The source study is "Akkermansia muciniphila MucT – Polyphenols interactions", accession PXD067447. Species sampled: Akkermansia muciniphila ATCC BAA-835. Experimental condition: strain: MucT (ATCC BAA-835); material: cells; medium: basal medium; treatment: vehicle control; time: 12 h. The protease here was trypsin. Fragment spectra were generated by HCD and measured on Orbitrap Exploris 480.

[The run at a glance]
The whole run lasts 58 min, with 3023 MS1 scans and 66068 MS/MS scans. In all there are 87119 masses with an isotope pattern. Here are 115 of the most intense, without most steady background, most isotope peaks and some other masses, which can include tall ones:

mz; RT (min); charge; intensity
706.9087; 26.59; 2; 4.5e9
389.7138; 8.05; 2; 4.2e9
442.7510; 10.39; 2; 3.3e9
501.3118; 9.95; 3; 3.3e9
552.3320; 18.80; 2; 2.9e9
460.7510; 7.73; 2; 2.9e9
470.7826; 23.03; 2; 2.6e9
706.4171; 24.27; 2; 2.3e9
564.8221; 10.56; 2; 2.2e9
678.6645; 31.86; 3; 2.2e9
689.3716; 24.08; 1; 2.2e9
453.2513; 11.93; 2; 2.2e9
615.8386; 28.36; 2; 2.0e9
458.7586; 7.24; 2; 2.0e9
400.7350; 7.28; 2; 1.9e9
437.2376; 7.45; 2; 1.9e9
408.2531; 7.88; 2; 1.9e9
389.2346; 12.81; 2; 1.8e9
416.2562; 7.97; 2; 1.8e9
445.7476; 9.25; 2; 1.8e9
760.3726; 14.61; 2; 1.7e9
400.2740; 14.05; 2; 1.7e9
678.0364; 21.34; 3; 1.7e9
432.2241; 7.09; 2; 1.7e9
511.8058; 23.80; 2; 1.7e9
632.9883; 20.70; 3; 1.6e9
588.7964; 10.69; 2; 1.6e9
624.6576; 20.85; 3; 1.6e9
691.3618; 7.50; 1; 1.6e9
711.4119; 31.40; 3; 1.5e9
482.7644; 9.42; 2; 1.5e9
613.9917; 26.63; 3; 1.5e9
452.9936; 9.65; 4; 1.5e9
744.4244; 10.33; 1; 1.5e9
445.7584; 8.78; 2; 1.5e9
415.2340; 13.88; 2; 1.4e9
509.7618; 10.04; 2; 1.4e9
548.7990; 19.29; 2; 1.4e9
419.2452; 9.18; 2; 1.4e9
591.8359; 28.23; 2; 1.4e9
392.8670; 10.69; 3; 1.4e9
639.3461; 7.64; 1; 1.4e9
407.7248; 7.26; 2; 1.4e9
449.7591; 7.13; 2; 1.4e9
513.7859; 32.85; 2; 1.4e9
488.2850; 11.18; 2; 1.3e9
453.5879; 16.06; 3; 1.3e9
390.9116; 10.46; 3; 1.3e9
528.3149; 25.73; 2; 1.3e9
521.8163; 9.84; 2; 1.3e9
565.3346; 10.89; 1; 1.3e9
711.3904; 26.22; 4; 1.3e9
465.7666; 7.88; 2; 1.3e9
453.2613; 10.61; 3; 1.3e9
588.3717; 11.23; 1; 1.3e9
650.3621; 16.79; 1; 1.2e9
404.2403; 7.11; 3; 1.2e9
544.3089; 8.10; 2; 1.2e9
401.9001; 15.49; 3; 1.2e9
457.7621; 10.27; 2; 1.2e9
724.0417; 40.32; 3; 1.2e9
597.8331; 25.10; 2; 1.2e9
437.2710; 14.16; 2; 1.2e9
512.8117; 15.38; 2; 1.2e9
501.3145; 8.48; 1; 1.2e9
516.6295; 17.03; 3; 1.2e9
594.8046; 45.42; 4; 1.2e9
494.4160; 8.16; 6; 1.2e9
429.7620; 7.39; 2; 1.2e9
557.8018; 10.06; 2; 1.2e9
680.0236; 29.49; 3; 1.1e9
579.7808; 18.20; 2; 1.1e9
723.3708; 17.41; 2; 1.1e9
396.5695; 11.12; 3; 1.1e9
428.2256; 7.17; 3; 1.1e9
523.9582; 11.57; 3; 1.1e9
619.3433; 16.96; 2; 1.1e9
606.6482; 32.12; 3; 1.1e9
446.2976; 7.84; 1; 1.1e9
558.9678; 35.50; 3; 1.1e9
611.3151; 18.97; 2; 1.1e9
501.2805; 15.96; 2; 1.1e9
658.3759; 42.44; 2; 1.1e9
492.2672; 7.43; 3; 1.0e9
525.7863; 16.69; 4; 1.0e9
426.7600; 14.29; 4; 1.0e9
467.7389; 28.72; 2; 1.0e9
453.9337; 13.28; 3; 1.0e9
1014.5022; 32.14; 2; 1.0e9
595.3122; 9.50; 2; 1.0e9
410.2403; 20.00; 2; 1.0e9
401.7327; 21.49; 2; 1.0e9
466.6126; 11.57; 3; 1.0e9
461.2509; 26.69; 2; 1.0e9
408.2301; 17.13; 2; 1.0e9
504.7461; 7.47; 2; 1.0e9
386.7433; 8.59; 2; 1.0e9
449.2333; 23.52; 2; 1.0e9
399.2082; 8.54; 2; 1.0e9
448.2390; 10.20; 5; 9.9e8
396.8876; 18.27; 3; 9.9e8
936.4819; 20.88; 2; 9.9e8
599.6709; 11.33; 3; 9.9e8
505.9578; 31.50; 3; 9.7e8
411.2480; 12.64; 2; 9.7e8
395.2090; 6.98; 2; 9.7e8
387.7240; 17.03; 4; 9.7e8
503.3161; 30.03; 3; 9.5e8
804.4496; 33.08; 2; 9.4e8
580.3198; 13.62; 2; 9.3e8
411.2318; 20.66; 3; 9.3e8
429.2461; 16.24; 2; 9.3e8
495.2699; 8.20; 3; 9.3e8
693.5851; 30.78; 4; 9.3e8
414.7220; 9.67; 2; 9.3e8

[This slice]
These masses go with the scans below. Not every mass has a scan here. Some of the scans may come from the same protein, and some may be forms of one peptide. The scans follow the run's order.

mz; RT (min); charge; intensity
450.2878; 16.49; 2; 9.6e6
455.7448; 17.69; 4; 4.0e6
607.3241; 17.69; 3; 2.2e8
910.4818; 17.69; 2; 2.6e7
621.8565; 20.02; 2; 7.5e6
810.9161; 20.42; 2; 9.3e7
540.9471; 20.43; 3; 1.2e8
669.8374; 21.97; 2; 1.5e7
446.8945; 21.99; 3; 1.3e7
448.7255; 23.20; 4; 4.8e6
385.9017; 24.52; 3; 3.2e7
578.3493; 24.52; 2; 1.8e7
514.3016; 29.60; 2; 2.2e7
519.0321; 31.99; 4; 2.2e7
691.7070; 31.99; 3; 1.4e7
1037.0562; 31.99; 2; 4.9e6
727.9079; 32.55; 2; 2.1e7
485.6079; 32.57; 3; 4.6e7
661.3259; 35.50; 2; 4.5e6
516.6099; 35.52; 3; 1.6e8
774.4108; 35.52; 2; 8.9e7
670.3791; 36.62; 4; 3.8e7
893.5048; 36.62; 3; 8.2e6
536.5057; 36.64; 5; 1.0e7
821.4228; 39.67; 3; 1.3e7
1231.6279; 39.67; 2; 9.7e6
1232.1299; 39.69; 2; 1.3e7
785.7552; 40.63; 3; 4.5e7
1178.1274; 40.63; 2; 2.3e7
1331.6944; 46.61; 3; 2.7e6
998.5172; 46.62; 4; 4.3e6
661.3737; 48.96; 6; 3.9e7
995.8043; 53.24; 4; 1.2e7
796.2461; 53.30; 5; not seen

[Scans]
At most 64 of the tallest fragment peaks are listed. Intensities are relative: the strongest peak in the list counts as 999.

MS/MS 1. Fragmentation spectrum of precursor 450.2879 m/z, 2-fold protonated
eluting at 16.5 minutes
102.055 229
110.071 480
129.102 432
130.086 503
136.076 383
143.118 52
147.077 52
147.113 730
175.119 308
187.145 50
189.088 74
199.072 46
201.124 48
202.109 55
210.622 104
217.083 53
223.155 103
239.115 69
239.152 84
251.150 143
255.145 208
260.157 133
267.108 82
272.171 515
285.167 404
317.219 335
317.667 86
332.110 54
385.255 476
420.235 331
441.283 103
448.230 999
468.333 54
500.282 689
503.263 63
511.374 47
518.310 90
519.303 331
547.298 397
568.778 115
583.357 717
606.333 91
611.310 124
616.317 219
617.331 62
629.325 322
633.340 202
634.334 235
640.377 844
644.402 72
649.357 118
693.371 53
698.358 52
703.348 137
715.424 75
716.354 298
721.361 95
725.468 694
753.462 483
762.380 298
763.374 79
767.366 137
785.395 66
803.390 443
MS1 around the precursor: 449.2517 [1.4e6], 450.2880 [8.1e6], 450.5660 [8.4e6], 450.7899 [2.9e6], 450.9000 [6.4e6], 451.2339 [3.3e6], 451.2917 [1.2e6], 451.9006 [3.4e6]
Putative peptide: VRVLDGIK (prob. 99%)
Source protein: GreA/GreB family elongation factor (Amuc_0531, B2UNZ9)
Annotated peaks: 640.377 [b6], 147.113 [y1], 583.357 [b5], 725.468 [a7], 130.086 [y1-NH3], 753.462 [b7], 129.102 [y1-H2O], 317.219 [y3], 441.283 [precursor-H2O++], 239.152 [b2-NH3], 644.402 [y6], 468.333 [b4]
Probable co-eluting peptide: RQYVSSEDIPR (3+), giving 175.119 [y1], 272.171 [y2], 285.167 [b2], 385.255 [y3], 448.230 [b3], 500.282 [y4], 547.298 [b4], 629.325 [y5], 634.334 [b5], 716.354 [y6], 721.361 [b6], 803.390 [y7]

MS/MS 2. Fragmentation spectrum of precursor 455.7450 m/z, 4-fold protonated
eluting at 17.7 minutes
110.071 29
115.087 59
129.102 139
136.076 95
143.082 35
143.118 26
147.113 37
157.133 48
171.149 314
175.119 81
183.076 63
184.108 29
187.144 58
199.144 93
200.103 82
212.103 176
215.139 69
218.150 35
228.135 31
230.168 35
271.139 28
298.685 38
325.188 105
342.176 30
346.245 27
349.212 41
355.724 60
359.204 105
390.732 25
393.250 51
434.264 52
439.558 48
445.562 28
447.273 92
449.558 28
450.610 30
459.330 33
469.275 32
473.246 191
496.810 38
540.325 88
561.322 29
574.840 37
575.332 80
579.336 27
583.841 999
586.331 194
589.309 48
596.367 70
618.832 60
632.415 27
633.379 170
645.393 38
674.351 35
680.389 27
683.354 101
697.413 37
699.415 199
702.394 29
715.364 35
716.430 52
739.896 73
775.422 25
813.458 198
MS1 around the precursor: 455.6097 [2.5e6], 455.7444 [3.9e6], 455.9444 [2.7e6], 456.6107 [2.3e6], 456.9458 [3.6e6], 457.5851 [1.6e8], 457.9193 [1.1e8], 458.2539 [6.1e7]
Putative peptide: AQAALEDYNKAADLKAK (prob. 99%)
Source protein: GreA/GreB family elongation factor (Amuc_0531, B2UNZ9)
Annotated peaks: 129.102 [y1-H2O], 683.354 [y12++], 136.076 [Y immonium], 200.103 [b2], 739.896 [y13++], 183.076 [b2-NH3], 618.832 [y11++], 716.430 [y7], 645.393 [y6], 147.113 [y1], 674.351 [y12-H2O++], 218.150 [y2], 230.168 [y4++], 459.330 [y4], 342.176 [b4], 561.322 [y10++], 271.139 [b3], 346.245 [y3], 775.422 [y14++]

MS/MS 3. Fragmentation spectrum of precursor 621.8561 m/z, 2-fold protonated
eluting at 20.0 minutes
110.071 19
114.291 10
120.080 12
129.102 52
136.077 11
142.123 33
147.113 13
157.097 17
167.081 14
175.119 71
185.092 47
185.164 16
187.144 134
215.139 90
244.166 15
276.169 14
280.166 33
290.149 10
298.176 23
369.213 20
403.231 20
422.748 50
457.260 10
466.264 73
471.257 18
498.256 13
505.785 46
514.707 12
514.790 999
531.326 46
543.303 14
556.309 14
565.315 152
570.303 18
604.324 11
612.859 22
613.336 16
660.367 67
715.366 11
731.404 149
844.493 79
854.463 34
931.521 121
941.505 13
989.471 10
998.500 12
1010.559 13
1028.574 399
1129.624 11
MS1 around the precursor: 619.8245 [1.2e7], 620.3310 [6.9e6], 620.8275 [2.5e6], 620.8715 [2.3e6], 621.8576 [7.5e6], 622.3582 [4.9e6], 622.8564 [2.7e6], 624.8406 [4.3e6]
Putative peptide: ITPSLAEKLDR (prob. 99%)
Source protein: GreA/GreB family elongation factor (Amuc_0531, B2UNZ9)
Annotated peaks: 514.790 [y9++], 1028.574 [y9], 565.315 [y10++], 731.404 [y6], 187.144 [a2], 931.521 [y8], 215.139 [b2], 844.493 [y7], 466.264 [y8++], 175.119 [y1], 660.367 [y5], 422.748 [y7++], 185.092 [internal PS], 505.785 [y9-H2O++], 531.326 [y4], 280.166 [internal PSL-H2O], 298.176 [internal PSL], 403.231 [y3], 369.213 [internal PSLA], 157.097 [internal PS-CO], 167.081 [internal PS-H2O], 556.309 [y10-H2O++], 1010.559 [y9-H2O], 498.256 [internal PSLAE], 1129.624 [y10], 457.260 [y8-H2O++], 290.149 [y2]

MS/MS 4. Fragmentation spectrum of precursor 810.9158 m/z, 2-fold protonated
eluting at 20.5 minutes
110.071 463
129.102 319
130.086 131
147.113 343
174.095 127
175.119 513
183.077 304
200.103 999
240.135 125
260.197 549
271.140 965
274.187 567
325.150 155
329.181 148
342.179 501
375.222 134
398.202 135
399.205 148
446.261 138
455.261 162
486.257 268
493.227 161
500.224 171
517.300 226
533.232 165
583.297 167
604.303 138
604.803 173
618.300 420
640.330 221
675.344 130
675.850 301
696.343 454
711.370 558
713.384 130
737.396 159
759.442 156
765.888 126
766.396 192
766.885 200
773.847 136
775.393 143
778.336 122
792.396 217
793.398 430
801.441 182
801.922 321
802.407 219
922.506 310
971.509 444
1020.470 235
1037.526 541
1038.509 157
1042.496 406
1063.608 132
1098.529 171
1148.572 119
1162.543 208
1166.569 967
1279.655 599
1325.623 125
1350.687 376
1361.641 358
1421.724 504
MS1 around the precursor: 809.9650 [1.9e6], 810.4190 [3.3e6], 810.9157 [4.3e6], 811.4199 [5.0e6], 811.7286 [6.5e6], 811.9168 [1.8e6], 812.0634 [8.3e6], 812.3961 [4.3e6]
Relative to scan 2, this peptide measures about 199.13 Da lighter. The peaks in common include that scan's b2, b3, b4 and y1. Moved by the same mass, divided by the ion's charge: scan 2's y4 to 260.197 (y2 here), y6 to 446.261 (y4 here), y7 to 517.300 (y5 here), y13++ to 640.330 (y11++ here), y14++ to 675.850 (y12++ here).
Putative peptide: AQAALEDYNKAADLK (prob. 99%)
Source protein: GreA/GreB family elongation factor (Amuc_0531, B2UNZ9)
Annotated peaks: 200.103 [b2], 1166.569 [y10], 271.140 [b3], 1279.655 [y11], 711.370 [y13++], 260.197 [y2], 1037.526 [y9], 1421.724 [y13], 342.179 [b4], 1350.687 [y12], 1361.641 [b13], 147.113 [y1], 801.922 [precursor-H2O++], 129.102 [y1-H2O], 922.506 [y8], 183.077 [b2-NH3], 675.850 [y12++], 517.300 [y5], 640.330 [y11++], 802.407 [precursor-NH3++], 766.885 [y14-NH3++], 766.396 [y14-H2O++], 455.261 [b5], 759.442 [y7], 325.150 [b4-NH3], 775.393 [y14++], 446.261 [y4], 375.222 [y3], 130.086 [y1-NH3], 1148.572 [y10-H2O]

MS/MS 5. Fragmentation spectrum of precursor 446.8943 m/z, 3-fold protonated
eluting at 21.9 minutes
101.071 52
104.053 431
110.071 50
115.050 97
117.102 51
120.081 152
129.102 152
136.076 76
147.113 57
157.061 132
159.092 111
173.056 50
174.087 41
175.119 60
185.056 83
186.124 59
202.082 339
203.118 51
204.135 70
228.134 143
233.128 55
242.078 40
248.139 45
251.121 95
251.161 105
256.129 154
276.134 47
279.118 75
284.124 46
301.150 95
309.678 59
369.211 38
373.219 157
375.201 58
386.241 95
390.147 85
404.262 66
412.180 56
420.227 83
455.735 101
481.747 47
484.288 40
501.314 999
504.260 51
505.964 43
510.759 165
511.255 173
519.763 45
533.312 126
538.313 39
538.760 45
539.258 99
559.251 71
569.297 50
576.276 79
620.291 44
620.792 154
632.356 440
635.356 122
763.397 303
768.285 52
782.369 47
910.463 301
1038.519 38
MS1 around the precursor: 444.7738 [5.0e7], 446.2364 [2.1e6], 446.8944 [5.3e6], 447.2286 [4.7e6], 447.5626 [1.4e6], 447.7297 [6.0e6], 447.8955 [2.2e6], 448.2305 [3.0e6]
Putative peptide: SNVQFMMPTRK (prob. 99%)
Source protein: GreA/GreB family elongation factor (Amuc_0531, B2UNZ9)
Annotated peaks: 501.314 [y4], 632.356 [y5], 104.053 [M immonium], 202.082 [b2], 763.397 [y6], 910.463 [y7], 511.255 [y8-NH3++], 510.759 [y8-H2O++], 129.102 [y1-H2O], 120.081 [F immonium], 228.134 [internal VQ], 251.161 [y4++], 455.735 [y7++], 251.121 [internal FM-CO], 301.150 [b3], 185.056 [b2-NH3], 576.276 [b5], 279.118 [internal FM], 559.251 [b5-NH3], 404.262 [y3], 375.201 [internal VQF], 147.113 [y1], 412.180 [b4-NH3], 101.071 [Q immonium], 569.297 [y9++], 276.134 [internal QF], 284.124 [b3-NH3], 519.763 [y8++], 248.139 [internal QF-CO], 174.087 [a2], 484.288 [y4-NH3], 1038.519 [y8]

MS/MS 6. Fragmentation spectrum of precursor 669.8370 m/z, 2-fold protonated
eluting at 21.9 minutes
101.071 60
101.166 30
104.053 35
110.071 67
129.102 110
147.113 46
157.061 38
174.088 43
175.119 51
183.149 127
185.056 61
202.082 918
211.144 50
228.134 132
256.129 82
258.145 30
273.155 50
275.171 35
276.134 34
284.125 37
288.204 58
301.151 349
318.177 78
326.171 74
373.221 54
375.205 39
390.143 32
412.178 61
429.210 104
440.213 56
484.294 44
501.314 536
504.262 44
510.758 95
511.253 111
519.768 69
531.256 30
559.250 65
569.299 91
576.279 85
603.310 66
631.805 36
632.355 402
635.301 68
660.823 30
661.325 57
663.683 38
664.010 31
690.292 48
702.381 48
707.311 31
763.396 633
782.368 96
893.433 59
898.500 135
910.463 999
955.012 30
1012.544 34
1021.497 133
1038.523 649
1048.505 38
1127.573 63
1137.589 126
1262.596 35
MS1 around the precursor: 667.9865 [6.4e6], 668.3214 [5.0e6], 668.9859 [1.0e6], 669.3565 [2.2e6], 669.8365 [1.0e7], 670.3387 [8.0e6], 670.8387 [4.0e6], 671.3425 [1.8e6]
The same neutral mass as scan 5, at another charge and at about the same time. The peaks in common include that scan's y1, y4, y5, y6, y7, y8, y8++ and y9++.
Putative peptide: SNVQFMMPTRK (prob. 99%)
Source protein: GreA/GreB family elongation factor (Amuc_0531, B2UNZ9)
Annotated peaks: 910.463 [y7], 202.082 [b2], 1038.523 [y8], 763.396 [y6], 501.314 [y4], 632.355 [y5], 301.151 [b3], 1021.497 [y8-NH3], 228.134 [internal VQ], 1137.589 [y9], 511.253 [y8-NH3++], 129.102 [y1-H2O], 429.210 [b4], 510.758 [y8-H2O++], 569.299 [y9++], 576.279 [b5], 519.768 [y8++], 559.250 [b5-NH3], 185.056 [b2-NH3], 101.071 [Q immonium], 893.433 [y7-NH3], 661.325 [precursor-NH3++], 273.155 [a3], 690.292 [b6-NH3], 147.113 [y1], 174.088 [a2], 375.205 [internal VQF], 284.125 [b3-NH3], 104.053 [M immonium], 276.134 [internal QF]

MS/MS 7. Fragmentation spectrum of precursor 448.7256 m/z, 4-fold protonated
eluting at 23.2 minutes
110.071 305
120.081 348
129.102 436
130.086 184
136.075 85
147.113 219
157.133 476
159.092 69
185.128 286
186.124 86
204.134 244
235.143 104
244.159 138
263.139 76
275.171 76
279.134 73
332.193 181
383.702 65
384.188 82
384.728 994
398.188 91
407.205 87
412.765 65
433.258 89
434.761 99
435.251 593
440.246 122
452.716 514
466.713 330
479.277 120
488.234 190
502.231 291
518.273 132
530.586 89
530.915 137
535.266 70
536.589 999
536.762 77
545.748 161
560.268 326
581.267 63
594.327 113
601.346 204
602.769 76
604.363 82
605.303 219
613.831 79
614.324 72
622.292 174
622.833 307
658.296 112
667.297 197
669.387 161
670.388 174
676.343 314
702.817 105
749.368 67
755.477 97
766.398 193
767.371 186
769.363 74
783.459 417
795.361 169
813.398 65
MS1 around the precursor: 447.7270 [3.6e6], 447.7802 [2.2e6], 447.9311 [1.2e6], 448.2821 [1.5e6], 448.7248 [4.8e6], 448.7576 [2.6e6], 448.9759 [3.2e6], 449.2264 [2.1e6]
Putative peptide: IAPGRYC(pam)FHASWGAGK (prob. 65%)
Source protein: GreA/GreB family elongation factor (Amuc_0531, B2UNZ9), if the peptide is right
Annotated peaks: 536.589 [y14+++], 157.133 [a2], 129.102 [y1-H2O], 120.081 [F immonium], 560.268 [y15+++], 676.343 [y7], 110.071 [H immonium], 185.128 [b2], 204.134 [y2], 147.113 [y1], 605.303 [y6], 130.086 [y1-NH3], 332.193 [y4], 795.361 [internal PGRYC(pam)F], 518.273 [y5], 407.205 [y8++], 186.124 [y2-H2O], 136.075 [Y immonium], 275.171 [y3], 159.092 [W immonium], 813.398 [y8]

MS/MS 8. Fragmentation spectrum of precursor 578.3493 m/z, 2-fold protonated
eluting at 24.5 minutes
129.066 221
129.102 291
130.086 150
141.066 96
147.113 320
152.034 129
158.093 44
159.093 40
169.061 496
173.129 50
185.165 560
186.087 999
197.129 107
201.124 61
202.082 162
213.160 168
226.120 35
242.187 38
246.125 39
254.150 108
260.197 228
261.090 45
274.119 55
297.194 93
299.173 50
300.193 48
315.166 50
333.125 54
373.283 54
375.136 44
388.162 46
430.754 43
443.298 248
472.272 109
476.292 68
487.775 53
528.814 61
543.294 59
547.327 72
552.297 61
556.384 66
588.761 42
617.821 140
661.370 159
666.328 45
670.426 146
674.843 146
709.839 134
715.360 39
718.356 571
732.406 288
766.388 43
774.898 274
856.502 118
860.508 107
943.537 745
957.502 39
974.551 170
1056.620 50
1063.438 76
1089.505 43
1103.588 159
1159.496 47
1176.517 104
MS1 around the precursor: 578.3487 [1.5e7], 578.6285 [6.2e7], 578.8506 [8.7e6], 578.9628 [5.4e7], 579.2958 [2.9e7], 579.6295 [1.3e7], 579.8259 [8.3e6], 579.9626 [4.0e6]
Putative peptide: VISWNLPAKK (prob. 99%)
Source protein: GreA/GreB family elongation factor (Amuc_0531, B2UNZ9)
Annotated peaks: 943.537 [y8], 185.165 [a2], 147.113 [y1], 129.102 [y1-H2O], 443.298 [y4], 213.160 [b2], 130.086 [y1-NH3], 670.426 [y6], 856.502 [y7], 472.272 [y8++], 297.194 [internal PAK], 556.384 [y5], 528.814 [y9++], 1056.620 [y9], 300.193 [b3], 388.162 [internal SWN], 159.093 [W immonium]
Probable co-eluting peptide: GQISNMENKANACILK (3+), giving 186.087 [b2], 260.197 [y2], 299.173 [b3], 373.283 [y3], 476.292 [y4], 547.327 [y5], 661.370 [y6], 732.406 [y7], 860.508 [y8], 974.551 [y9], 1103.588 [y10]

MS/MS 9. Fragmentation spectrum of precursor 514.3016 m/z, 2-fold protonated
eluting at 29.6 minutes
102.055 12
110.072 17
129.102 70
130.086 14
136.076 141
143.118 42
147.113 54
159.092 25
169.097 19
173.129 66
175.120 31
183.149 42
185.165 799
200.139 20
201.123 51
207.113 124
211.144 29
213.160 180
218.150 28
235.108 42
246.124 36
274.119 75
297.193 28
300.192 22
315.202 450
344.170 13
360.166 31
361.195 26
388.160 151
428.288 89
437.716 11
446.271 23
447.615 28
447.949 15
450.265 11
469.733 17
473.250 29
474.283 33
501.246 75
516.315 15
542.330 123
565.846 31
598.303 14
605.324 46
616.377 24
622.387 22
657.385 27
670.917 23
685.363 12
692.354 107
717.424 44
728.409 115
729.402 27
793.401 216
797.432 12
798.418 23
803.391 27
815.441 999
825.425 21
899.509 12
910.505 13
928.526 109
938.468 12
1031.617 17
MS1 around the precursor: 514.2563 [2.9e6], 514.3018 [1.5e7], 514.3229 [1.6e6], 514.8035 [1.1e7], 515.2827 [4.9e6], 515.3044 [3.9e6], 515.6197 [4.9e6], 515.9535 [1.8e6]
Against scan 8, this peptide measures about 128.10 Da lighter. Recurring here: that scan's b2, b3 and y1. Moved by the same mass: scan 8's y4 to 315.202 (y3 here), y5 to 428.288 (y4 here), y6 to 542.330 (y5 here), y7 to 728.409 (y6 here), y8 to 815.441 (y7 here).
Putative peptide: VISWNLPAK (prob. 99%)
Source protein: GreA/GreB family elongation factor (Amuc_0531, B2UNZ9)
Annotated peaks: 815.441 [y7], 185.165 [a2], 315.202 [y3], 213.160 [b2], 388.160 [internal SWN], 542.330 [y5], 728.409 [y6], 928.526 [y8], 428.288 [y4], 274.119 [internal SW], 501.246 [internal ISWN], 129.102 [y1-H2O], 147.113 [y1], 201.123 [y2-NH3], 183.149 [internal LP-CO], 246.124 [internal SW-CO], 211.144 [internal LP], 297.193 [y3-H2O], 218.150 [y2], 159.092 [W immonium], 798.418 [y7-NH3], 300.192 [b3], 200.139 [y2-H2O], 169.097 [internal PA], 130.086 [y1-NH3], 797.432 [y7-H2O]
Probable co-eluting peptide: TVPIVSKVTGISLAR (3+), giving 175.120 [y1], 446.271 [y4], 616.377 [y6], 717.424 [y7], 1031.617 [y10]

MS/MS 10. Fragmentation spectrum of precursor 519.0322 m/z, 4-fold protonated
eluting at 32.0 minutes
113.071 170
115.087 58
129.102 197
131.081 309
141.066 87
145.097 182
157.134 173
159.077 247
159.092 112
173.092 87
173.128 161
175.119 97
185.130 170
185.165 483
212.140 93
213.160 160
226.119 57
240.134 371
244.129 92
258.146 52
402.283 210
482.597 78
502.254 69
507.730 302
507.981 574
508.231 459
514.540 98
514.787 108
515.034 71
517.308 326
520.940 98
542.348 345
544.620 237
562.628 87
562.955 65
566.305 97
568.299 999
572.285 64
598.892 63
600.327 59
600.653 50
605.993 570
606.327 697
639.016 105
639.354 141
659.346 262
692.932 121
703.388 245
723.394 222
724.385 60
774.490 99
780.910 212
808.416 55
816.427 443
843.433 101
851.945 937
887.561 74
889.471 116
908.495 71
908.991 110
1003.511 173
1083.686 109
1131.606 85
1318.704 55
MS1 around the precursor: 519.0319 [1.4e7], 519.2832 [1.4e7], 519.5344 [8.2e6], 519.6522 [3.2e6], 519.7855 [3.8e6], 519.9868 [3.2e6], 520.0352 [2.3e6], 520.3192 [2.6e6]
Putative peptide: GTVIAADKWKNWWDKVR (prob. 99%)
Source protein: GreA/GreB family elongation factor (Amuc_0531, B2UNZ9)
Annotated peaks: 568.299 [y13+++], 851.945 [y13++], 606.327 [y14+++ 13C], 605.993 [y14+++], 185.165 [internal VI-CO], 816.427 [y12++], 240.134 [b3-H2O], 517.308 [y4], 131.081 [a2], 659.346 [y9++], 159.077 [b2], 703.388 [y5], 544.620 [y12+++], 723.394 [y10++], 780.910 [y11++], 402.283 [y3], 157.134 [internal IA-CO], 1003.511 [y7], 185.130 [internal IA], 213.160 [internal VI], 639.354 [y15+++ 13C], 889.471 [y6], 159.092 [W immonium], 908.991 [y14++ 13C], 639.016 [y15+++], 843.433 [y13-NH3++], 520.940 [y11+++], 175.119 [y1], 566.305 [y8++], 244.129 [internal DK], 141.066 [b2-H2O], 1131.606 [y8], 482.597 [y10+++], 908.495 [y14++], 502.254 [y7++], 258.146 [b3]

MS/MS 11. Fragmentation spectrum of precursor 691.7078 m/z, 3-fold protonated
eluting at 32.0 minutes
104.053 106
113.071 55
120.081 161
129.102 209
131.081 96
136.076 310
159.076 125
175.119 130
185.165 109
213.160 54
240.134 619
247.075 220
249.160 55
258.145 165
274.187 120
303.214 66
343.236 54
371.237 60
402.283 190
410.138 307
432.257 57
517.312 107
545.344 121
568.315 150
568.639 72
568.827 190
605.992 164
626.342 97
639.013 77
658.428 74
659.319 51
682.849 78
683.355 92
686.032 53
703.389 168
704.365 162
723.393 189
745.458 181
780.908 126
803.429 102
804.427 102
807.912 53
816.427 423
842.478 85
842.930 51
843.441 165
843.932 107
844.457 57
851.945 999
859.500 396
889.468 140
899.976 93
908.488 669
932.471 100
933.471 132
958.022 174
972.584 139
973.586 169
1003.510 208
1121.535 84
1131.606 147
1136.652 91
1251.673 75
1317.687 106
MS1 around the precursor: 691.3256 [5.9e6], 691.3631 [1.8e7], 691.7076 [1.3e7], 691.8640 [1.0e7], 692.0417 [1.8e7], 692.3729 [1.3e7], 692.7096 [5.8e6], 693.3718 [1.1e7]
The same neutral mass as scan 10, at another charge and at about the same time. Shared peaks include scan 10's y8, y10++, y11++, y12++, y13++, y14++, y14+++ and y15+++.
Putative peptide: GTVIAADKWKNWWDKVR (prob. 99%)
Source protein: GreA/GreB family elongation factor (Amuc_0531, B2UNZ9)
Annotated peaks: 851.945 [y13++], 908.488 [y14++], 240.134 [b3-H2O], 816.427 [y12++], 1003.510 [y7], 402.283 [y3], 723.393 [y10++], 958.022 [y15++], 703.389 [y5], 258.145 [b3], 605.992 [y14+++], 1131.606 [y8], 889.468 [y6], 175.119 [y1], 780.908 [y11++], 159.076 [b2], 274.187 [y2], 185.165 [internal VI-CO], 517.312 [y4], 1317.687 [y9], 131.081 [a2], 899.976 [y14-NH3++], 639.013 [y15+++], 213.160 [internal VI], 686.032 [precursor-NH3+++], 807.912 [y12-NH3++]
Probable co-eluting peptide: MDYLNSILERK (2+), giving 247.075 [b2], 303.214 [y2], 410.138 [b3], 432.257 [y3], 545.344 [y4], 658.428 [y5], 745.458 [y6], 859.500 [y7], 972.584 [y8]

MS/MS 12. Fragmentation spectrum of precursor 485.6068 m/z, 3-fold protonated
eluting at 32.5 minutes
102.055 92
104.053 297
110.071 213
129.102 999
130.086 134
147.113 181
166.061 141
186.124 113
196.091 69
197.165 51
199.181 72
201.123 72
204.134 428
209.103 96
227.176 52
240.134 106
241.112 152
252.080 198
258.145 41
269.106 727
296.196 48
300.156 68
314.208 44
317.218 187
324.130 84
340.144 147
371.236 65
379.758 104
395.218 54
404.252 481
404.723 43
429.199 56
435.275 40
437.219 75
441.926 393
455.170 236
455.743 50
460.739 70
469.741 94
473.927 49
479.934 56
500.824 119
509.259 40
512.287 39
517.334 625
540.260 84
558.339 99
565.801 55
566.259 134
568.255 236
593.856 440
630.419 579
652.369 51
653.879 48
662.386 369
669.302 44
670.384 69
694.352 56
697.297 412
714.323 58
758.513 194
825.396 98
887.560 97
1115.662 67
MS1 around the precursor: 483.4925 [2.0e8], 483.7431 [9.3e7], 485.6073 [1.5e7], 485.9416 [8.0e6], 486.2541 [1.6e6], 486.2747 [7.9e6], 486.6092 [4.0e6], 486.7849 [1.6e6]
Putative peptide: MHADLEKLLSLGK (prob. 99%)
Source protein: GreA/GreB family elongation factor (Amuc_0531, B2UNZ9)
Annotated peaks: 129.102 [y1-H2O], 269.106 [b2], 517.334 [y5], 630.419 [y6], 404.252 [y4], 593.856 [y11++], 204.134 [y2], 697.297 [b6], 441.926 [y12+++], 662.386 [y12++], 104.053 [M immonium], 568.255 [b5], 455.170 [b4], 110.071 [H immonium], 758.513 [y7], 317.218 [y3], 147.113 [y1], 241.112 [a2], 340.144 [b3], 130.086 [y1-NH3], 500.824 [y9++], 186.124 [y2-H2O], 240.134 [internal EK-H2O], 379.758 [y7++], 558.339 [y10++], 825.396 [b7], 887.560 [y8], 209.103 [internal HA], 469.741 [b8++], 102.055 [E immonium], 324.130 [internal HAD], 540.260 [a5], 199.181 [internal LL-CO], 201.123 [internal LS], 460.739 [b8-H2O++], 300.156 [internal ADL], 1115.662 [y10], 429.199 [internal ADLE], 479.934 [precursor-NH3+++], 227.176 [internal LL], 296.196 [internal LLS-H2O], 669.302 [a6], 314.208 [internal LLS], 258.145 [internal EK], 435.275 [y8-H2O++]

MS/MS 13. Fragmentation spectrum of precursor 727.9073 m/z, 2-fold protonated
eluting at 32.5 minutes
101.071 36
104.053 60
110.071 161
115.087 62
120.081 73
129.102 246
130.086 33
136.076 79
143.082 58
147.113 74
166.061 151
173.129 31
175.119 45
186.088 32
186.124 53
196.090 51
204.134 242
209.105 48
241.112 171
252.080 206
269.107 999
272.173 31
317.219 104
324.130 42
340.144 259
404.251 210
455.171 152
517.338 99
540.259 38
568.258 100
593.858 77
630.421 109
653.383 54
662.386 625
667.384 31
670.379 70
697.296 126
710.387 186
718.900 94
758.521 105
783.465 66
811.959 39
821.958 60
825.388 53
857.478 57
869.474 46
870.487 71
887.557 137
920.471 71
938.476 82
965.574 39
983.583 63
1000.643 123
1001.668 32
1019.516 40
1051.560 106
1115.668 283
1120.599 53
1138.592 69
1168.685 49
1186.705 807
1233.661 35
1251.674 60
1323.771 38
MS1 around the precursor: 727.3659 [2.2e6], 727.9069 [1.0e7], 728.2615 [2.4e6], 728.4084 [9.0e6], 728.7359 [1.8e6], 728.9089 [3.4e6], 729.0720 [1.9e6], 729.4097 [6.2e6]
The same neutral mass as scan 12, at another charge and at about the same time. Shared peaks include scan 12's y4, y5, y6, y7, y8, y10, y11++ and y12++.
Putative peptide: MHADLEKLLSLGK (prob. 99%)
Source protein: GreA/GreB family elongation factor (Amuc_0531, B2UNZ9)
Annotated peaks: 269.107 [b2], 1186.705 [y11], 662.386 [y12++], 1115.668 [y10], 340.144 [b3], 129.102 [y1-H2O], 204.134 [y2], 404.251 [y4], 241.112 [a2], 110.071 [H immonium], 455.171 [b4], 887.557 [y8], 697.296 [b6], 1000.643 [y9], 630.421 [y6], 1051.560 [b9], 758.521 [y7], 317.219 [y3], 568.258 [b5], 517.338 [y5], 718.900 [precursor-H2O++], 938.476 [b8], 593.858 [y11++], 147.113 [y1], 920.471 [b8-H2O], 1138.592 [b10], 104.053 [M immonium], 1251.674 [b11], 653.383 [y12-H2O++], 825.388 [b7], 186.124 [y2-H2O], 1168.685 [y11-H2O], 209.105 [internal HA], 324.130 [internal HAD], 540.259 [a5], 1323.771 [y12], 1233.661 [b11-H2O], 130.086 [y1-NH3]

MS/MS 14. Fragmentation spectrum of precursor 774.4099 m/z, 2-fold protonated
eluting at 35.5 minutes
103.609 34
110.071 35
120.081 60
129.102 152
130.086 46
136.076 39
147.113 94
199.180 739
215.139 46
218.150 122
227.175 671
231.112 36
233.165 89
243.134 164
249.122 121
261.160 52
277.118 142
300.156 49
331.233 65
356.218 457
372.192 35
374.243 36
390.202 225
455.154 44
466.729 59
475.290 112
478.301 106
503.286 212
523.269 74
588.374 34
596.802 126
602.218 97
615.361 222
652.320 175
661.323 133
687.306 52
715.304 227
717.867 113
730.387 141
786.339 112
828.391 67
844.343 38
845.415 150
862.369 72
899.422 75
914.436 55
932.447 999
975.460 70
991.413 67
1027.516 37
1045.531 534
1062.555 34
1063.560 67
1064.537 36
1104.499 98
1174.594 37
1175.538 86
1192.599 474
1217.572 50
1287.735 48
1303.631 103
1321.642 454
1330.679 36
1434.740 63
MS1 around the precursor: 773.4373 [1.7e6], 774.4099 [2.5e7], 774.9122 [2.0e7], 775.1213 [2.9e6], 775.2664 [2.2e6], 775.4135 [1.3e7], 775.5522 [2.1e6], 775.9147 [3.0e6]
Putative peptide: ILEFISDDHFLAK (prob. 99%)
Source protein: GreA/GreB family elongation factor (Amuc_0531, B2UNZ9)
Annotated peaks: 932.447 [y8], 199.180 [a2], 227.175 [b2], 1045.531 [y9], 1192.599 [y10], 356.218 [b3], 1321.642 [y11], 390.202 [internal LEF], 615.361 [y5], 503.286 [b4], 652.320 [y11-H2O++], 243.134 [internal LE], 129.102 [y1-H2O], 845.415 [y7], 277.118 [internal EF], 730.387 [y6], 661.323 [y11++], 596.802 [y10++], 218.150 [y2], 249.122 [internal EF-CO], 717.867 [y12++], 475.290 [a4], 478.301 [y4], 1303.631 [y11-H2O], 147.113 [y1], 233.165 [internal FI-CO], 523.269 [y9++], 828.391 [y7-NH3], 331.233 [y3], 120.081 [F immonium], 466.729 [y8++], 914.436 [y8-H2O], 261.160 [internal FI], 1217.572 [b10], 215.139 [internal LE-CO], 130.086 [y1-NH3], 455.154 [internal SDDH], 1027.516 [y9-H2O], 1174.594 [y10-H2O], 1330.679 [b11], 372.192 [internal LEF-H2O], 110.071 [H immonium]

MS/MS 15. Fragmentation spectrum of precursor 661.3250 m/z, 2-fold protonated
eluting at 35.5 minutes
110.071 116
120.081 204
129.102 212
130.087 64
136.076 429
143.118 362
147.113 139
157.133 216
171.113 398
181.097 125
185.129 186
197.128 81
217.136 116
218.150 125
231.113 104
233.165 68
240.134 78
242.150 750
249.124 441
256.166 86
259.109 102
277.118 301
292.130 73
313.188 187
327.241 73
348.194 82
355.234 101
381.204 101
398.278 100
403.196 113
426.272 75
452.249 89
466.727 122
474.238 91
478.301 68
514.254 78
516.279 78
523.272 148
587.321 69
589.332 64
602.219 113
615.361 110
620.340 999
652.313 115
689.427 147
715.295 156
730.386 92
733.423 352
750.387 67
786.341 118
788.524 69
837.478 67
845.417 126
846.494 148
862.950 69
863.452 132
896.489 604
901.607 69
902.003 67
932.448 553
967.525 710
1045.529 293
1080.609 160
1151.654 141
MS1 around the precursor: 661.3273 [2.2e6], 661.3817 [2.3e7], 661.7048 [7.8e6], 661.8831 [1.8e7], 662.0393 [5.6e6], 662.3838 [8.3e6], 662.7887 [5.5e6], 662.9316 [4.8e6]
Compared with scan 14, the neutral mass is about 226.17 Da lighter. The two peak together, so the shorter may have broken off the longer in the ion source. The peaks in common include scan 14's y4, y5, y6, y7, y8, y8++, y9 and y9++. Moved by the same mass: scan 14's b4 to 277.118 (b2 here).
Putative peptide: EFISDDHFLAK (prob. 99%)
Source protein: GreA/GreB family elongation factor (Amuc_0531, B2UNZ9)
Annotated peaks: 932.448 [y8], 249.124 [a2], 277.118 [b2], 1045.529 [y9], 129.102 [y1-H2O], 120.081 [F immonium], 523.272 [y9++], 147.113 [y1], 845.417 [y7], 218.150 [y2], 466.727 [y8++], 110.071 [H immonium], 652.313 [precursor-H2O++], 615.361 [y5], 259.109 [b2-H2O], 730.386 [y6], 348.194 [internal FIS], 478.301 [y4], 130.087 [y1-NH3]

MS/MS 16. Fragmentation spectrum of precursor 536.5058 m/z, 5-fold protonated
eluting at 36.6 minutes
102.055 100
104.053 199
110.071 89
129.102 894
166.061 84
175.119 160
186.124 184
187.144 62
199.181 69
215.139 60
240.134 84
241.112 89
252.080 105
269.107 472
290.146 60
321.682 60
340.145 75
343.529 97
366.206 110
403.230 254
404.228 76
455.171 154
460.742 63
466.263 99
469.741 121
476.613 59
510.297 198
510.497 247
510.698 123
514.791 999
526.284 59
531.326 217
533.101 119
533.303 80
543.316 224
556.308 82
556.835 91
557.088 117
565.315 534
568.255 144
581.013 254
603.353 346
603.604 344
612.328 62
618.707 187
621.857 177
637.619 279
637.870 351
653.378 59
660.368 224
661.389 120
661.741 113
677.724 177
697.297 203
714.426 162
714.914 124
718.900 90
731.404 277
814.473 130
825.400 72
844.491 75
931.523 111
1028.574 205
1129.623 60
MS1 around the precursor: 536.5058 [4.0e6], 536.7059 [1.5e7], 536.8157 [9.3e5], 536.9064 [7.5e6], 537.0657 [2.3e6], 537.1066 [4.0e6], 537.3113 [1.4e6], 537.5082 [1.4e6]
Compared with scan 13, this peptide measures about 1223.69 Da heavier. Shared peaks include scan 13's b2, b3, b4, b5, b6 and b7.
Putative peptide: MHADLEKLLSLGKITPSLAEKLDR (prob. 99%)
Source protein: GreA/GreB family elongation factor (Amuc_0531, B2UNZ9)
Annotated peaks: 514.791 [y9++], 565.315 [y10++], 269.107 [b2], 731.404 [y6], 403.230 [y3], 581.013 [y16+++], 510.497 [y23^5 13C], 660.368 [y5], 543.316 [y15+++], 531.326 [y4], 1028.574 [y9], 697.297 [b6], 104.053 [M immonium], 510.297 [y23^5], 618.707 [y17+++], 186.124 [internal GK], 621.857 [y11++], 175.119 [y1], 455.171 [b4], 568.255 [b5], 814.473 [y15++], 510.698 [y23^5 13C2], 469.741 [b8++], 533.101 [precursor-NH3^5], 931.523 [y8], 366.206 [y6++], 102.055 [E immonium], 466.263 [y8++], 343.529 [y9+++], 718.900 [b13++], 110.071 [H immonium], 241.112 [a2], 556.308 [y10-H2O++], 533.303 [precursor-NH3^5 13C], 844.491 [y7], 340.145 [b3], 825.400 [b7], 187.144 [internal IT-CO], 321.682 [y5-H2O++], 290.146 [y2], 215.139 [internal IT], 1129.623 [y10], 526.284 [b9++], 476.613 [y13+++]

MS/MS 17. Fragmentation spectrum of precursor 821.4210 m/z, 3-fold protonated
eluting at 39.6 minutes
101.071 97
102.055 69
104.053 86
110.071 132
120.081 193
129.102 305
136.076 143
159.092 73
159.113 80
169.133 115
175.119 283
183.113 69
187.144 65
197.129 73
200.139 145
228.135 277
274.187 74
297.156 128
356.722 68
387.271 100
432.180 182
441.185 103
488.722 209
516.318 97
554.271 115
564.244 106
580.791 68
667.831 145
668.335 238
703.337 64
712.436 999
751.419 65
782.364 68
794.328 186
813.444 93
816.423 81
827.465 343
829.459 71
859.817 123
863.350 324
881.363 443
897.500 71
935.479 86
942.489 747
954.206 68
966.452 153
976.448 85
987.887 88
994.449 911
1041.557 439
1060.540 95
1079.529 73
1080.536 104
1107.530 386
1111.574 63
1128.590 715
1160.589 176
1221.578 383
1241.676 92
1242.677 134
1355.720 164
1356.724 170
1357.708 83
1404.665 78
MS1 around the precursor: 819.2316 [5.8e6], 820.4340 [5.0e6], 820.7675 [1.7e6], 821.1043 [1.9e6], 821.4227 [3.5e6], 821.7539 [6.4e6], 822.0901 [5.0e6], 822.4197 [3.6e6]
Putative peptide: RYEDTESLINLSVDDPVELVR (prob. 99%)
Source protein: GreA/GreB family elongation factor (Amuc_0531, B2UNZ9)
Annotated peaks: 712.436 [y6], 994.449 [b8], 942.489 [y8], 1128.590 [y10], 881.363 [b7], 1041.557 [y9], 1107.530 [b9], 1221.578 [b10], 827.465 [y7], 863.350 [b7-H2O], 175.119 [y1], 228.135 [internal IN], 488.722 [b8-H2O++], 794.328 [b6], 1356.724 [y12 13C], 1355.720 [y12], 966.452 [a8], 667.831 [b11++], 200.139 [internal IN-CO], 136.076 [Y immonium], 1242.677 [y11 13C], 169.133 [internal PV-CO], 554.271 [b9++], 564.244 [b4], 441.185 [b7++], 387.271 [y3], 516.318 [y4], 1241.676 [y11], 976.448 [b8-H2O], 1404.665 [b12-NH3], 274.187 [y2], 197.129 [internal PV], 102.055 [E immonium], 356.722 [y6++], 1111.574 [y10-NH3]

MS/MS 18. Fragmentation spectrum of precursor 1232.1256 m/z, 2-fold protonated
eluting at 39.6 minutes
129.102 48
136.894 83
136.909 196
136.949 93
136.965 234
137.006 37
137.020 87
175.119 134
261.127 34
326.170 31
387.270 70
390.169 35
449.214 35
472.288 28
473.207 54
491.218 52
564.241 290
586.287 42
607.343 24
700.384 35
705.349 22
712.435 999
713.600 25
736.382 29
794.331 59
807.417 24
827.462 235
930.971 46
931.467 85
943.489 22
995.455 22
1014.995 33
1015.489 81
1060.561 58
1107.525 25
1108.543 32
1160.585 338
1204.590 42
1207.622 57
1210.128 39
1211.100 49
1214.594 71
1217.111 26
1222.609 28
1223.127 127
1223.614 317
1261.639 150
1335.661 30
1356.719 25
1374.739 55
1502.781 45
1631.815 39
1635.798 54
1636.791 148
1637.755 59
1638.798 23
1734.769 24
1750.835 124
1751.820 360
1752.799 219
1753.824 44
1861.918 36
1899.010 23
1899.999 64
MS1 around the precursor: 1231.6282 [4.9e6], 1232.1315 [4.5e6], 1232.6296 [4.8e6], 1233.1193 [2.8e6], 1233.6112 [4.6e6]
Relative to scan 17, the neutral mass is about 1.00 Da heavier. The peaks in common include scan 17's b4, b6, b9, y1, y3, y6 and y7. Moved by the same mass: scan 17's y12 to 1356.719.
Putative peptide: RYEDTESLIN(deam)LSVDDPVELVR (prob. 60%) or RYEDTESLINLSVDDPVELVR at M+1 (prob. 15%)
The extra dalton could be deamidation or an isotope peak.
Source protein: GreA/GreB family elongation factor (Amuc_0531, B2UNZ9), if the peptide is right
Annotated peaks under the best match: 712.435 [y6], 1751.820 [b15], 1223.614 [precursor-NH3++], 564.241 [b4], 827.462 [y7], 1636.791 [b14], 175.119 [y1], 1223.127 [precursor-H2O++], 387.270 [y3], 1899.999 [y17], 794.331 [b6], 449.214 [b3], 326.170 [internal PVE], 1335.661 [b11], 1107.525 [b9], 1356.719 [y12], 1734.769 [b15-NH3]

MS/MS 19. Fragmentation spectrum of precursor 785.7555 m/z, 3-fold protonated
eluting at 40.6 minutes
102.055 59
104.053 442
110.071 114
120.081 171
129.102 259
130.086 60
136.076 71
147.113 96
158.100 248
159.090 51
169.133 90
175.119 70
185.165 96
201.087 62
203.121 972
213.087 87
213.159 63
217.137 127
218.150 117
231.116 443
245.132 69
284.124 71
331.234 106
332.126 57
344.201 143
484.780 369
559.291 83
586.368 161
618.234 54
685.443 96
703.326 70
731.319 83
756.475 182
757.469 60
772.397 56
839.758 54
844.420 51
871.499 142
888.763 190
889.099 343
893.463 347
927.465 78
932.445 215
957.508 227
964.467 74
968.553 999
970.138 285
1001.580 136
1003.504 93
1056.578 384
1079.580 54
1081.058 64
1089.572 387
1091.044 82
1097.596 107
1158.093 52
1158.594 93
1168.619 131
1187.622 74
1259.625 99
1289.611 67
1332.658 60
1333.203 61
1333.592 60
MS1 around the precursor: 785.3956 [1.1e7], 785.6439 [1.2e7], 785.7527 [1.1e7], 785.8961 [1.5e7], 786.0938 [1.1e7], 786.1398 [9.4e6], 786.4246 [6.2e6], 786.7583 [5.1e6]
Putative peptide: VLDGIKMEAVMAEPDAVNALIR (prob. 99%)
Source protein: GreA/GreB family elongation factor (Amuc_0531, B2UNZ9)
Annotated peaks: 968.553 [y9], 104.053 [M immonium], 1056.578 [b10], 484.780 [y9++], 957.508 [b9], 756.475 [y7], 586.368 [y5], 871.499 [y8], 1097.596 [y10], 185.165 [a2], 1187.622 [b11], 284.124 [internal PDA], 175.119 [y1], 213.159 [b2], 102.055 [E immonium], 332.126 [internal MEA], 1079.580 [y10-H2O]

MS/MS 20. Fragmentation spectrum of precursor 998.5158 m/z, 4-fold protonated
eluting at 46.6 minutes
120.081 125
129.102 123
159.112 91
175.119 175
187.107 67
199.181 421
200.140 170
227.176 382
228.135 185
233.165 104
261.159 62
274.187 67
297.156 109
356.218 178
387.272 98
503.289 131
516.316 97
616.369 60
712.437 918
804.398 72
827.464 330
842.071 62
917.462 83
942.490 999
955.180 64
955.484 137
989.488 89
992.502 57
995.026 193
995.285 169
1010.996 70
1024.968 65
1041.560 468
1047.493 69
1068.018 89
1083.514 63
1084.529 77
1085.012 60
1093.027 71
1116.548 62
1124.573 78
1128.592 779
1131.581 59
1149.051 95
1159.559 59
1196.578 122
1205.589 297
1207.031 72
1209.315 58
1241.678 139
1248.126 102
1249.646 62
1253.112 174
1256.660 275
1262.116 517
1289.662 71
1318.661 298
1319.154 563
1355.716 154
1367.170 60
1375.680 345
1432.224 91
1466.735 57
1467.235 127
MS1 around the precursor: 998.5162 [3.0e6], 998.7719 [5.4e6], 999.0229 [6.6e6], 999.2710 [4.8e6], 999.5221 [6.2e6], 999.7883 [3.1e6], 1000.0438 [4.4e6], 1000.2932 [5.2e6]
Relative to scan 17, this peptide measures about 1528.79 Da heavier. Shared peaks include scan 17's y4, y6, y7, y8, y9, y10, y11 and y12. Shifted by that mass, divided by the ion's charge: that scan's b7++ to 1205.589 (b20++ here), b9++ to 1318.661 (b22++ here), b11++ to 1432.224 (b24++ here).
Putative peptide: ILEFISDDHFLAKRYEDTESLINLSVDDPVELVR (prob. 99%)
Source protein: GreA/GreB family elongation factor (Amuc_0531, B2UNZ9)
Annotated peaks: 942.490 [y8], 712.437 [y6], 1128.592 [y10], 1319.154 [b22++ 13C], 1262.116 [b21++], 1041.560 [y9], 199.181 [a2], 227.176 [b2], 1375.680 [b23++], 827.464 [y7], 1318.661 [b22++], 1205.589 [b20++], 228.135 [internal IN], 356.218 [b3], 175.119 [y1], 1253.112 [b21-H2O++], 200.140 [internal AK], 1355.716 [y12], 1241.678 [y11], 503.289 [b4], 1467.235 [b25-NH3++], 120.081 [F immonium], 1196.578 [b20-H2O++], 233.165 [internal FI-CO], 387.272 [y3], 516.316 [y4], 159.112 [internal SV-CO], 1432.224 [b24++], 917.462 [b23+++], 274.187 [y2], 187.107 [internal SV], 261.159 [internal FI], 616.369 [b5], 1367.170 [b23-NH3++], 1466.735 [b25-H2O++]

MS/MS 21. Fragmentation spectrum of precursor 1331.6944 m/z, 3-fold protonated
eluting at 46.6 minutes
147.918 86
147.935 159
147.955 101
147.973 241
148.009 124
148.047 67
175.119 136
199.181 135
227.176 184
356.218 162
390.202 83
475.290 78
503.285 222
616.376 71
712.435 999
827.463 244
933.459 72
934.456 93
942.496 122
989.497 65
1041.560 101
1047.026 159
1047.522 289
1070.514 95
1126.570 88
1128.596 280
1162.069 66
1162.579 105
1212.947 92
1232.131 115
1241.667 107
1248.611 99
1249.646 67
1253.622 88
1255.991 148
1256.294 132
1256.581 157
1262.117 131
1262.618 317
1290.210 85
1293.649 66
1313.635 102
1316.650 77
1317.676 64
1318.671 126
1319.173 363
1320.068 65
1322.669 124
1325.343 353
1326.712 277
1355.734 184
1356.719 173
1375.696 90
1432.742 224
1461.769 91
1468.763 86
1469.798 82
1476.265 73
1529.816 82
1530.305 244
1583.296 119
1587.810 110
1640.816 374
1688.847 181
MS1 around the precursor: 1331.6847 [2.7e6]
Putative peptide: ILEFISDDHFLAKRYEDTESLIN(deam)LSVDDPVELVR at M+1 (prob. 90%)
Source protein: GreA/GreB family elongation factor (Amuc_0531, B2UNZ9)
Annotated peaks: 712.435 [y6], 1640.816 [b28++], 1319.173 [b22++ 13C], 1325.343 [precursor-H2O+++], 1262.618 [b21++ 13C], 1047.522 [b17++ 13C], 1128.596 [y10], 827.463 [y7], 1530.305 [y26++], 1432.742 [b24++], 503.285 [b4], 227.176 [b2], 1688.847 [y29++], 1356.719 [y12], 356.218 [b3], 1047.026 [b17++], 175.119 [y1], 199.181 [a2], 1262.117 [b21++], 1318.671 [b22++], 1322.669 [y23-H2O++], 942.496 [y8], 1583.296 [b27++], 1232.131 [y21++], 1587.810 [y27++], 1241.667 [y11], 1162.579 [b19++ 13C], 1041.560 [y9], 1070.514 [b9], 934.456 [b8 13C], 1212.947 [y31+++], 1461.769 [y25++], 1253.622 [b21-NH3++], 390.202 [internal LEF], 1469.798 [y13], 1529.816 [b13], 1476.265 [b25++], 933.459 [b8], 616.376 [b5], 1162.069 [b19++], 1293.649 [y33+++], 989.497 [b16++]

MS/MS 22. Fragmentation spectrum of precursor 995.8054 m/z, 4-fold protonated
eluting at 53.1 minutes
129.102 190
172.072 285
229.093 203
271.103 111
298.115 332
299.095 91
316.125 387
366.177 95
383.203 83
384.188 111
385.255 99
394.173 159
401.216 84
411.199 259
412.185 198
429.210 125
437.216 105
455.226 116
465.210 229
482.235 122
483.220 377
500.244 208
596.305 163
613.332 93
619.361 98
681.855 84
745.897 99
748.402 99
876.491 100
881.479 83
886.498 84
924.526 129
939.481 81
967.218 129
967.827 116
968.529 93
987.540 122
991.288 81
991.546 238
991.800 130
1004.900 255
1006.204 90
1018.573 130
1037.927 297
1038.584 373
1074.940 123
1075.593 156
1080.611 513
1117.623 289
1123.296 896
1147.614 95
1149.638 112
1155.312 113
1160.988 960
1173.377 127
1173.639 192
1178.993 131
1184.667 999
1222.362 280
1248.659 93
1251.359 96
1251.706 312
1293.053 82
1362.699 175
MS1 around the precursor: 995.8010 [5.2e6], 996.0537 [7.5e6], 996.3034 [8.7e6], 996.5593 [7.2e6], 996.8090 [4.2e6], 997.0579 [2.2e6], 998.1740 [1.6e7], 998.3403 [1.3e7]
Putative peptide: NGGSLALQQVLELAVLRDDLIASLKNTEAAKEAYPLR (prob. 99%)
Source protein: GreA/GreB family elongation factor (Amuc_0531, B2UNZ9)
Annotated peaks: 1184.667 [y32+++], 1160.988 [y31+++], 1123.296 [y30+++], 1080.611 [y29+++], 316.125 [b4], 483.220 [b6-NH3], 298.115 [b4-H2O], 1037.927 [y28+++], 172.072 [b2], 1222.362 [y33+++], 411.199 [b5-H2O], 1004.900 [y27+++], 991.546 [precursor-NH3++++], 500.244 [b6], 229.093 [b3], 412.185 [b5-NH3], 1362.699 [y12], 596.305 [b7-NH3], 1018.573 [y9], 991.800 [precursor-NH3++++ 13C], 967.218 [y26+++], 429.210 [b5], 482.235 [b6-H2O], 876.491 [y7], 385.255 [y3], 748.402 [y6], 745.897 [y13++], 619.361 [y5], 1251.359 [y34+++], 1147.614 [y10], 968.529 [b10], 1248.659 [y11], 613.332 [b7], 299.095 [b4-NH3], 401.216 [a5], 886.498 [y24+++], 681.855 [y12++], 383.203 [y10+++], 881.479 [y16++], 991.288 [precursor-H2O++++]

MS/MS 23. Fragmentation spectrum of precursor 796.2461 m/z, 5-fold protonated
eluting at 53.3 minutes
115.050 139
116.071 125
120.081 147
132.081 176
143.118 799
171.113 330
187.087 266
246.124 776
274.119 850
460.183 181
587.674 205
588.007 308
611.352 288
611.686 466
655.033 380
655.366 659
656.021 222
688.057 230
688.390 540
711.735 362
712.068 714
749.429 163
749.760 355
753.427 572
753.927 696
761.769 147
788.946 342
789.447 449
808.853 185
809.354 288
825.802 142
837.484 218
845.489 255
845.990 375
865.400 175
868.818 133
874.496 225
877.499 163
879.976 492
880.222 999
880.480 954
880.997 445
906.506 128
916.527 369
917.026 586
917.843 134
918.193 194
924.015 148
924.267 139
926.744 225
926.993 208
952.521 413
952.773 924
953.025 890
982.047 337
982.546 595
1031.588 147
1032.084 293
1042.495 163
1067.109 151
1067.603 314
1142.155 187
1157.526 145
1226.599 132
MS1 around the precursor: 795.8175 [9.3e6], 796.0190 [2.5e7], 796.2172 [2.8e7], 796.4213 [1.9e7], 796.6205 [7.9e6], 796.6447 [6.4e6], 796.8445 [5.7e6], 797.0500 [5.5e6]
Putative peptide: AVDADVRNGGSLALQQVLELAVLRDDLIASLKNTEAAK (prob. 60%)
Source protein: GreA/GreB family elongation factor (Amuc_0531, B2UNZ9), if the peptide is right
Annotated peaks: 143.118 [a2], 982.546 [b28+++], 171.113 [b2], 874.496 [y8], 837.484 [y23+++], 1142.155 [y21++], 1042.495 [b11], 761.769 [y21+++], 917.843 [y25+++], 868.818 [b25+++], 1226.599 [b13]

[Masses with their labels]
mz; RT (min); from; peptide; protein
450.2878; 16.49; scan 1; VRVLDGIK; GreA/GreB family elongation factor (B2UNZ9)
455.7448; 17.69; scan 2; AQAALEDYNKAADLKAK; GreA/GreB family elongation factor (B2UNZ9)
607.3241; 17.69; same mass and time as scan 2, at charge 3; AQAALEDYNKAADLKAK; GreA/GreB family elongation factor (B2UNZ9)
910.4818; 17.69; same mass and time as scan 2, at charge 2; AQAALEDYNKAADLKAK; GreA/GreB family elongation factor (B2UNZ9)
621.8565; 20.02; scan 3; ITPSLAEKLDR; GreA/GreB family elongation factor (B2UNZ9)
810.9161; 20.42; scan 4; AQAALEDYNKAADLK; GreA/GreB family elongation factor (B2UNZ9)
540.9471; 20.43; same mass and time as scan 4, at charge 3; AQAALEDYNKAADLK; GreA/GreB family elongation factor (B2UNZ9)
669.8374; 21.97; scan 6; SNVQFMMPTRK; GreA/GreB family elongation factor (B2UNZ9)
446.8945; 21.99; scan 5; SNVQFMMPTRK; GreA/GreB family elongation factor (B2UNZ9)
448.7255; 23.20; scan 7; IAPGRYC(pam)FHASWGAGK (uncertain); GreA/GreB family elongation factor (B2UNZ9), if the peptide is right
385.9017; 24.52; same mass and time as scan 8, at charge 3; VISWNLPAKK; GreA/GreB family elongation factor (B2UNZ9)
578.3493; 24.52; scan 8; VISWNLPAKK; GreA/GreB family elongation factor (B2UNZ9)
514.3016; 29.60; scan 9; VISWNLPAK; GreA/GreB family elongation factor (B2UNZ9)
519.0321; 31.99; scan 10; GTVIAADKWKNWWDKVR; GreA/GreB family elongation factor (B2UNZ9)
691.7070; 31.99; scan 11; GTVIAADKWKNWWDKVR; GreA/GreB family elongation factor (B2UNZ9)
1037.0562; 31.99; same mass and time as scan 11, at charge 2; GTVIAADKWKNWWDKVR; GreA/GreB family elongation factor (B2UNZ9)
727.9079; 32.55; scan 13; MHADLEKLLSLGK; GreA/GreB family elongation factor (B2UNZ9)
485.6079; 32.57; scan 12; MHADLEKLLSLGK; GreA/GreB family elongation factor (B2UNZ9)
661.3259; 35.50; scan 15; EFISDDHFLAK; GreA/GreB family elongation factor (B2UNZ9)
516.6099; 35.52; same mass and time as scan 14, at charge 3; ILEFISDDHFLAK; GreA/GreB family elongation factor (B2UNZ9)
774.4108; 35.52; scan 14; ILEFISDDHFLAK; GreA/GreB family elongation factor (B2UNZ9)
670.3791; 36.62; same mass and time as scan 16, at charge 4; MHADLEKLLSLGKITPSLAEKLDR; GreA/GreB family elongation factor (B2UNZ9)
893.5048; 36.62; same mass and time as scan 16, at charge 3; MHADLEKLLSLGKITPSLAEKLDR; GreA/GreB family elongation factor (B2UNZ9)
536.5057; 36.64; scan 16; MHADLEKLLSLGKITPSLAEKLDR; GreA/GreB family elongation factor (B2UNZ9)
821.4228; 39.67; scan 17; RYEDTESLINLSVDDPVELVR; GreA/GreB family elongation factor (B2UNZ9)
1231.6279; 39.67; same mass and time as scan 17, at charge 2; RYEDTESLINLSVDDPVELVR; GreA/GreB family elongation factor (B2UNZ9)
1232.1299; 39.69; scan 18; RYEDTESLIN(deam)LSVDDPVELVR (uncertain); GreA/GreB family elongation factor (B2UNZ9), if the peptide is right
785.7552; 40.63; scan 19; VLDGIKMEAVMAEPDAVNALIR; GreA/GreB family elongation factor (B2UNZ9)
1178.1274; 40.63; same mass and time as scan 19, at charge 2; VLDGIKMEAVMAEPDAVNALIR; GreA/GreB family elongation factor (B2UNZ9)
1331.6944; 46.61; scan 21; ILEFISDDHFLAKRYEDTESLIN(deam)LSVDDPVELVR at M+1; GreA/GreB family elongation factor (B2UNZ9)
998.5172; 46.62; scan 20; ILEFISDDHFLAKRYEDTESLINLSVDDPVELVR; GreA/GreB family elongation factor (B2UNZ9)
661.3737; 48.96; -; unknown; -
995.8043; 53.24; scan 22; NGGSLALQQVLELAVLRDDLIASLKNTEAAKEAYPLR; GreA/GreB family elongation factor (B2UNZ9)
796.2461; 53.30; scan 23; AVDADVRNGGSLALQQVLELAVLRDDLIASLKNTEAAK (uncertain); GreA/GreB family elongation factor (B2UNZ9), if the peptide is right

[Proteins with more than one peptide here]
- Scans 1, 2, 3, 4, 5, 6, 8, 9, 10, 11, 12, 13, 14, 15, 16, 17, 19, 20, 21 and 22: 16 peptides of GreA/GreB family elongation factor (Amuc_0531, B2UNZ9). These scans cover residues 1-24, 41-50, 71-104, 125-141, 146-156, 170-210 and 218-254 of its 615 residues. Scans 7, 18 and 23 may belong here too.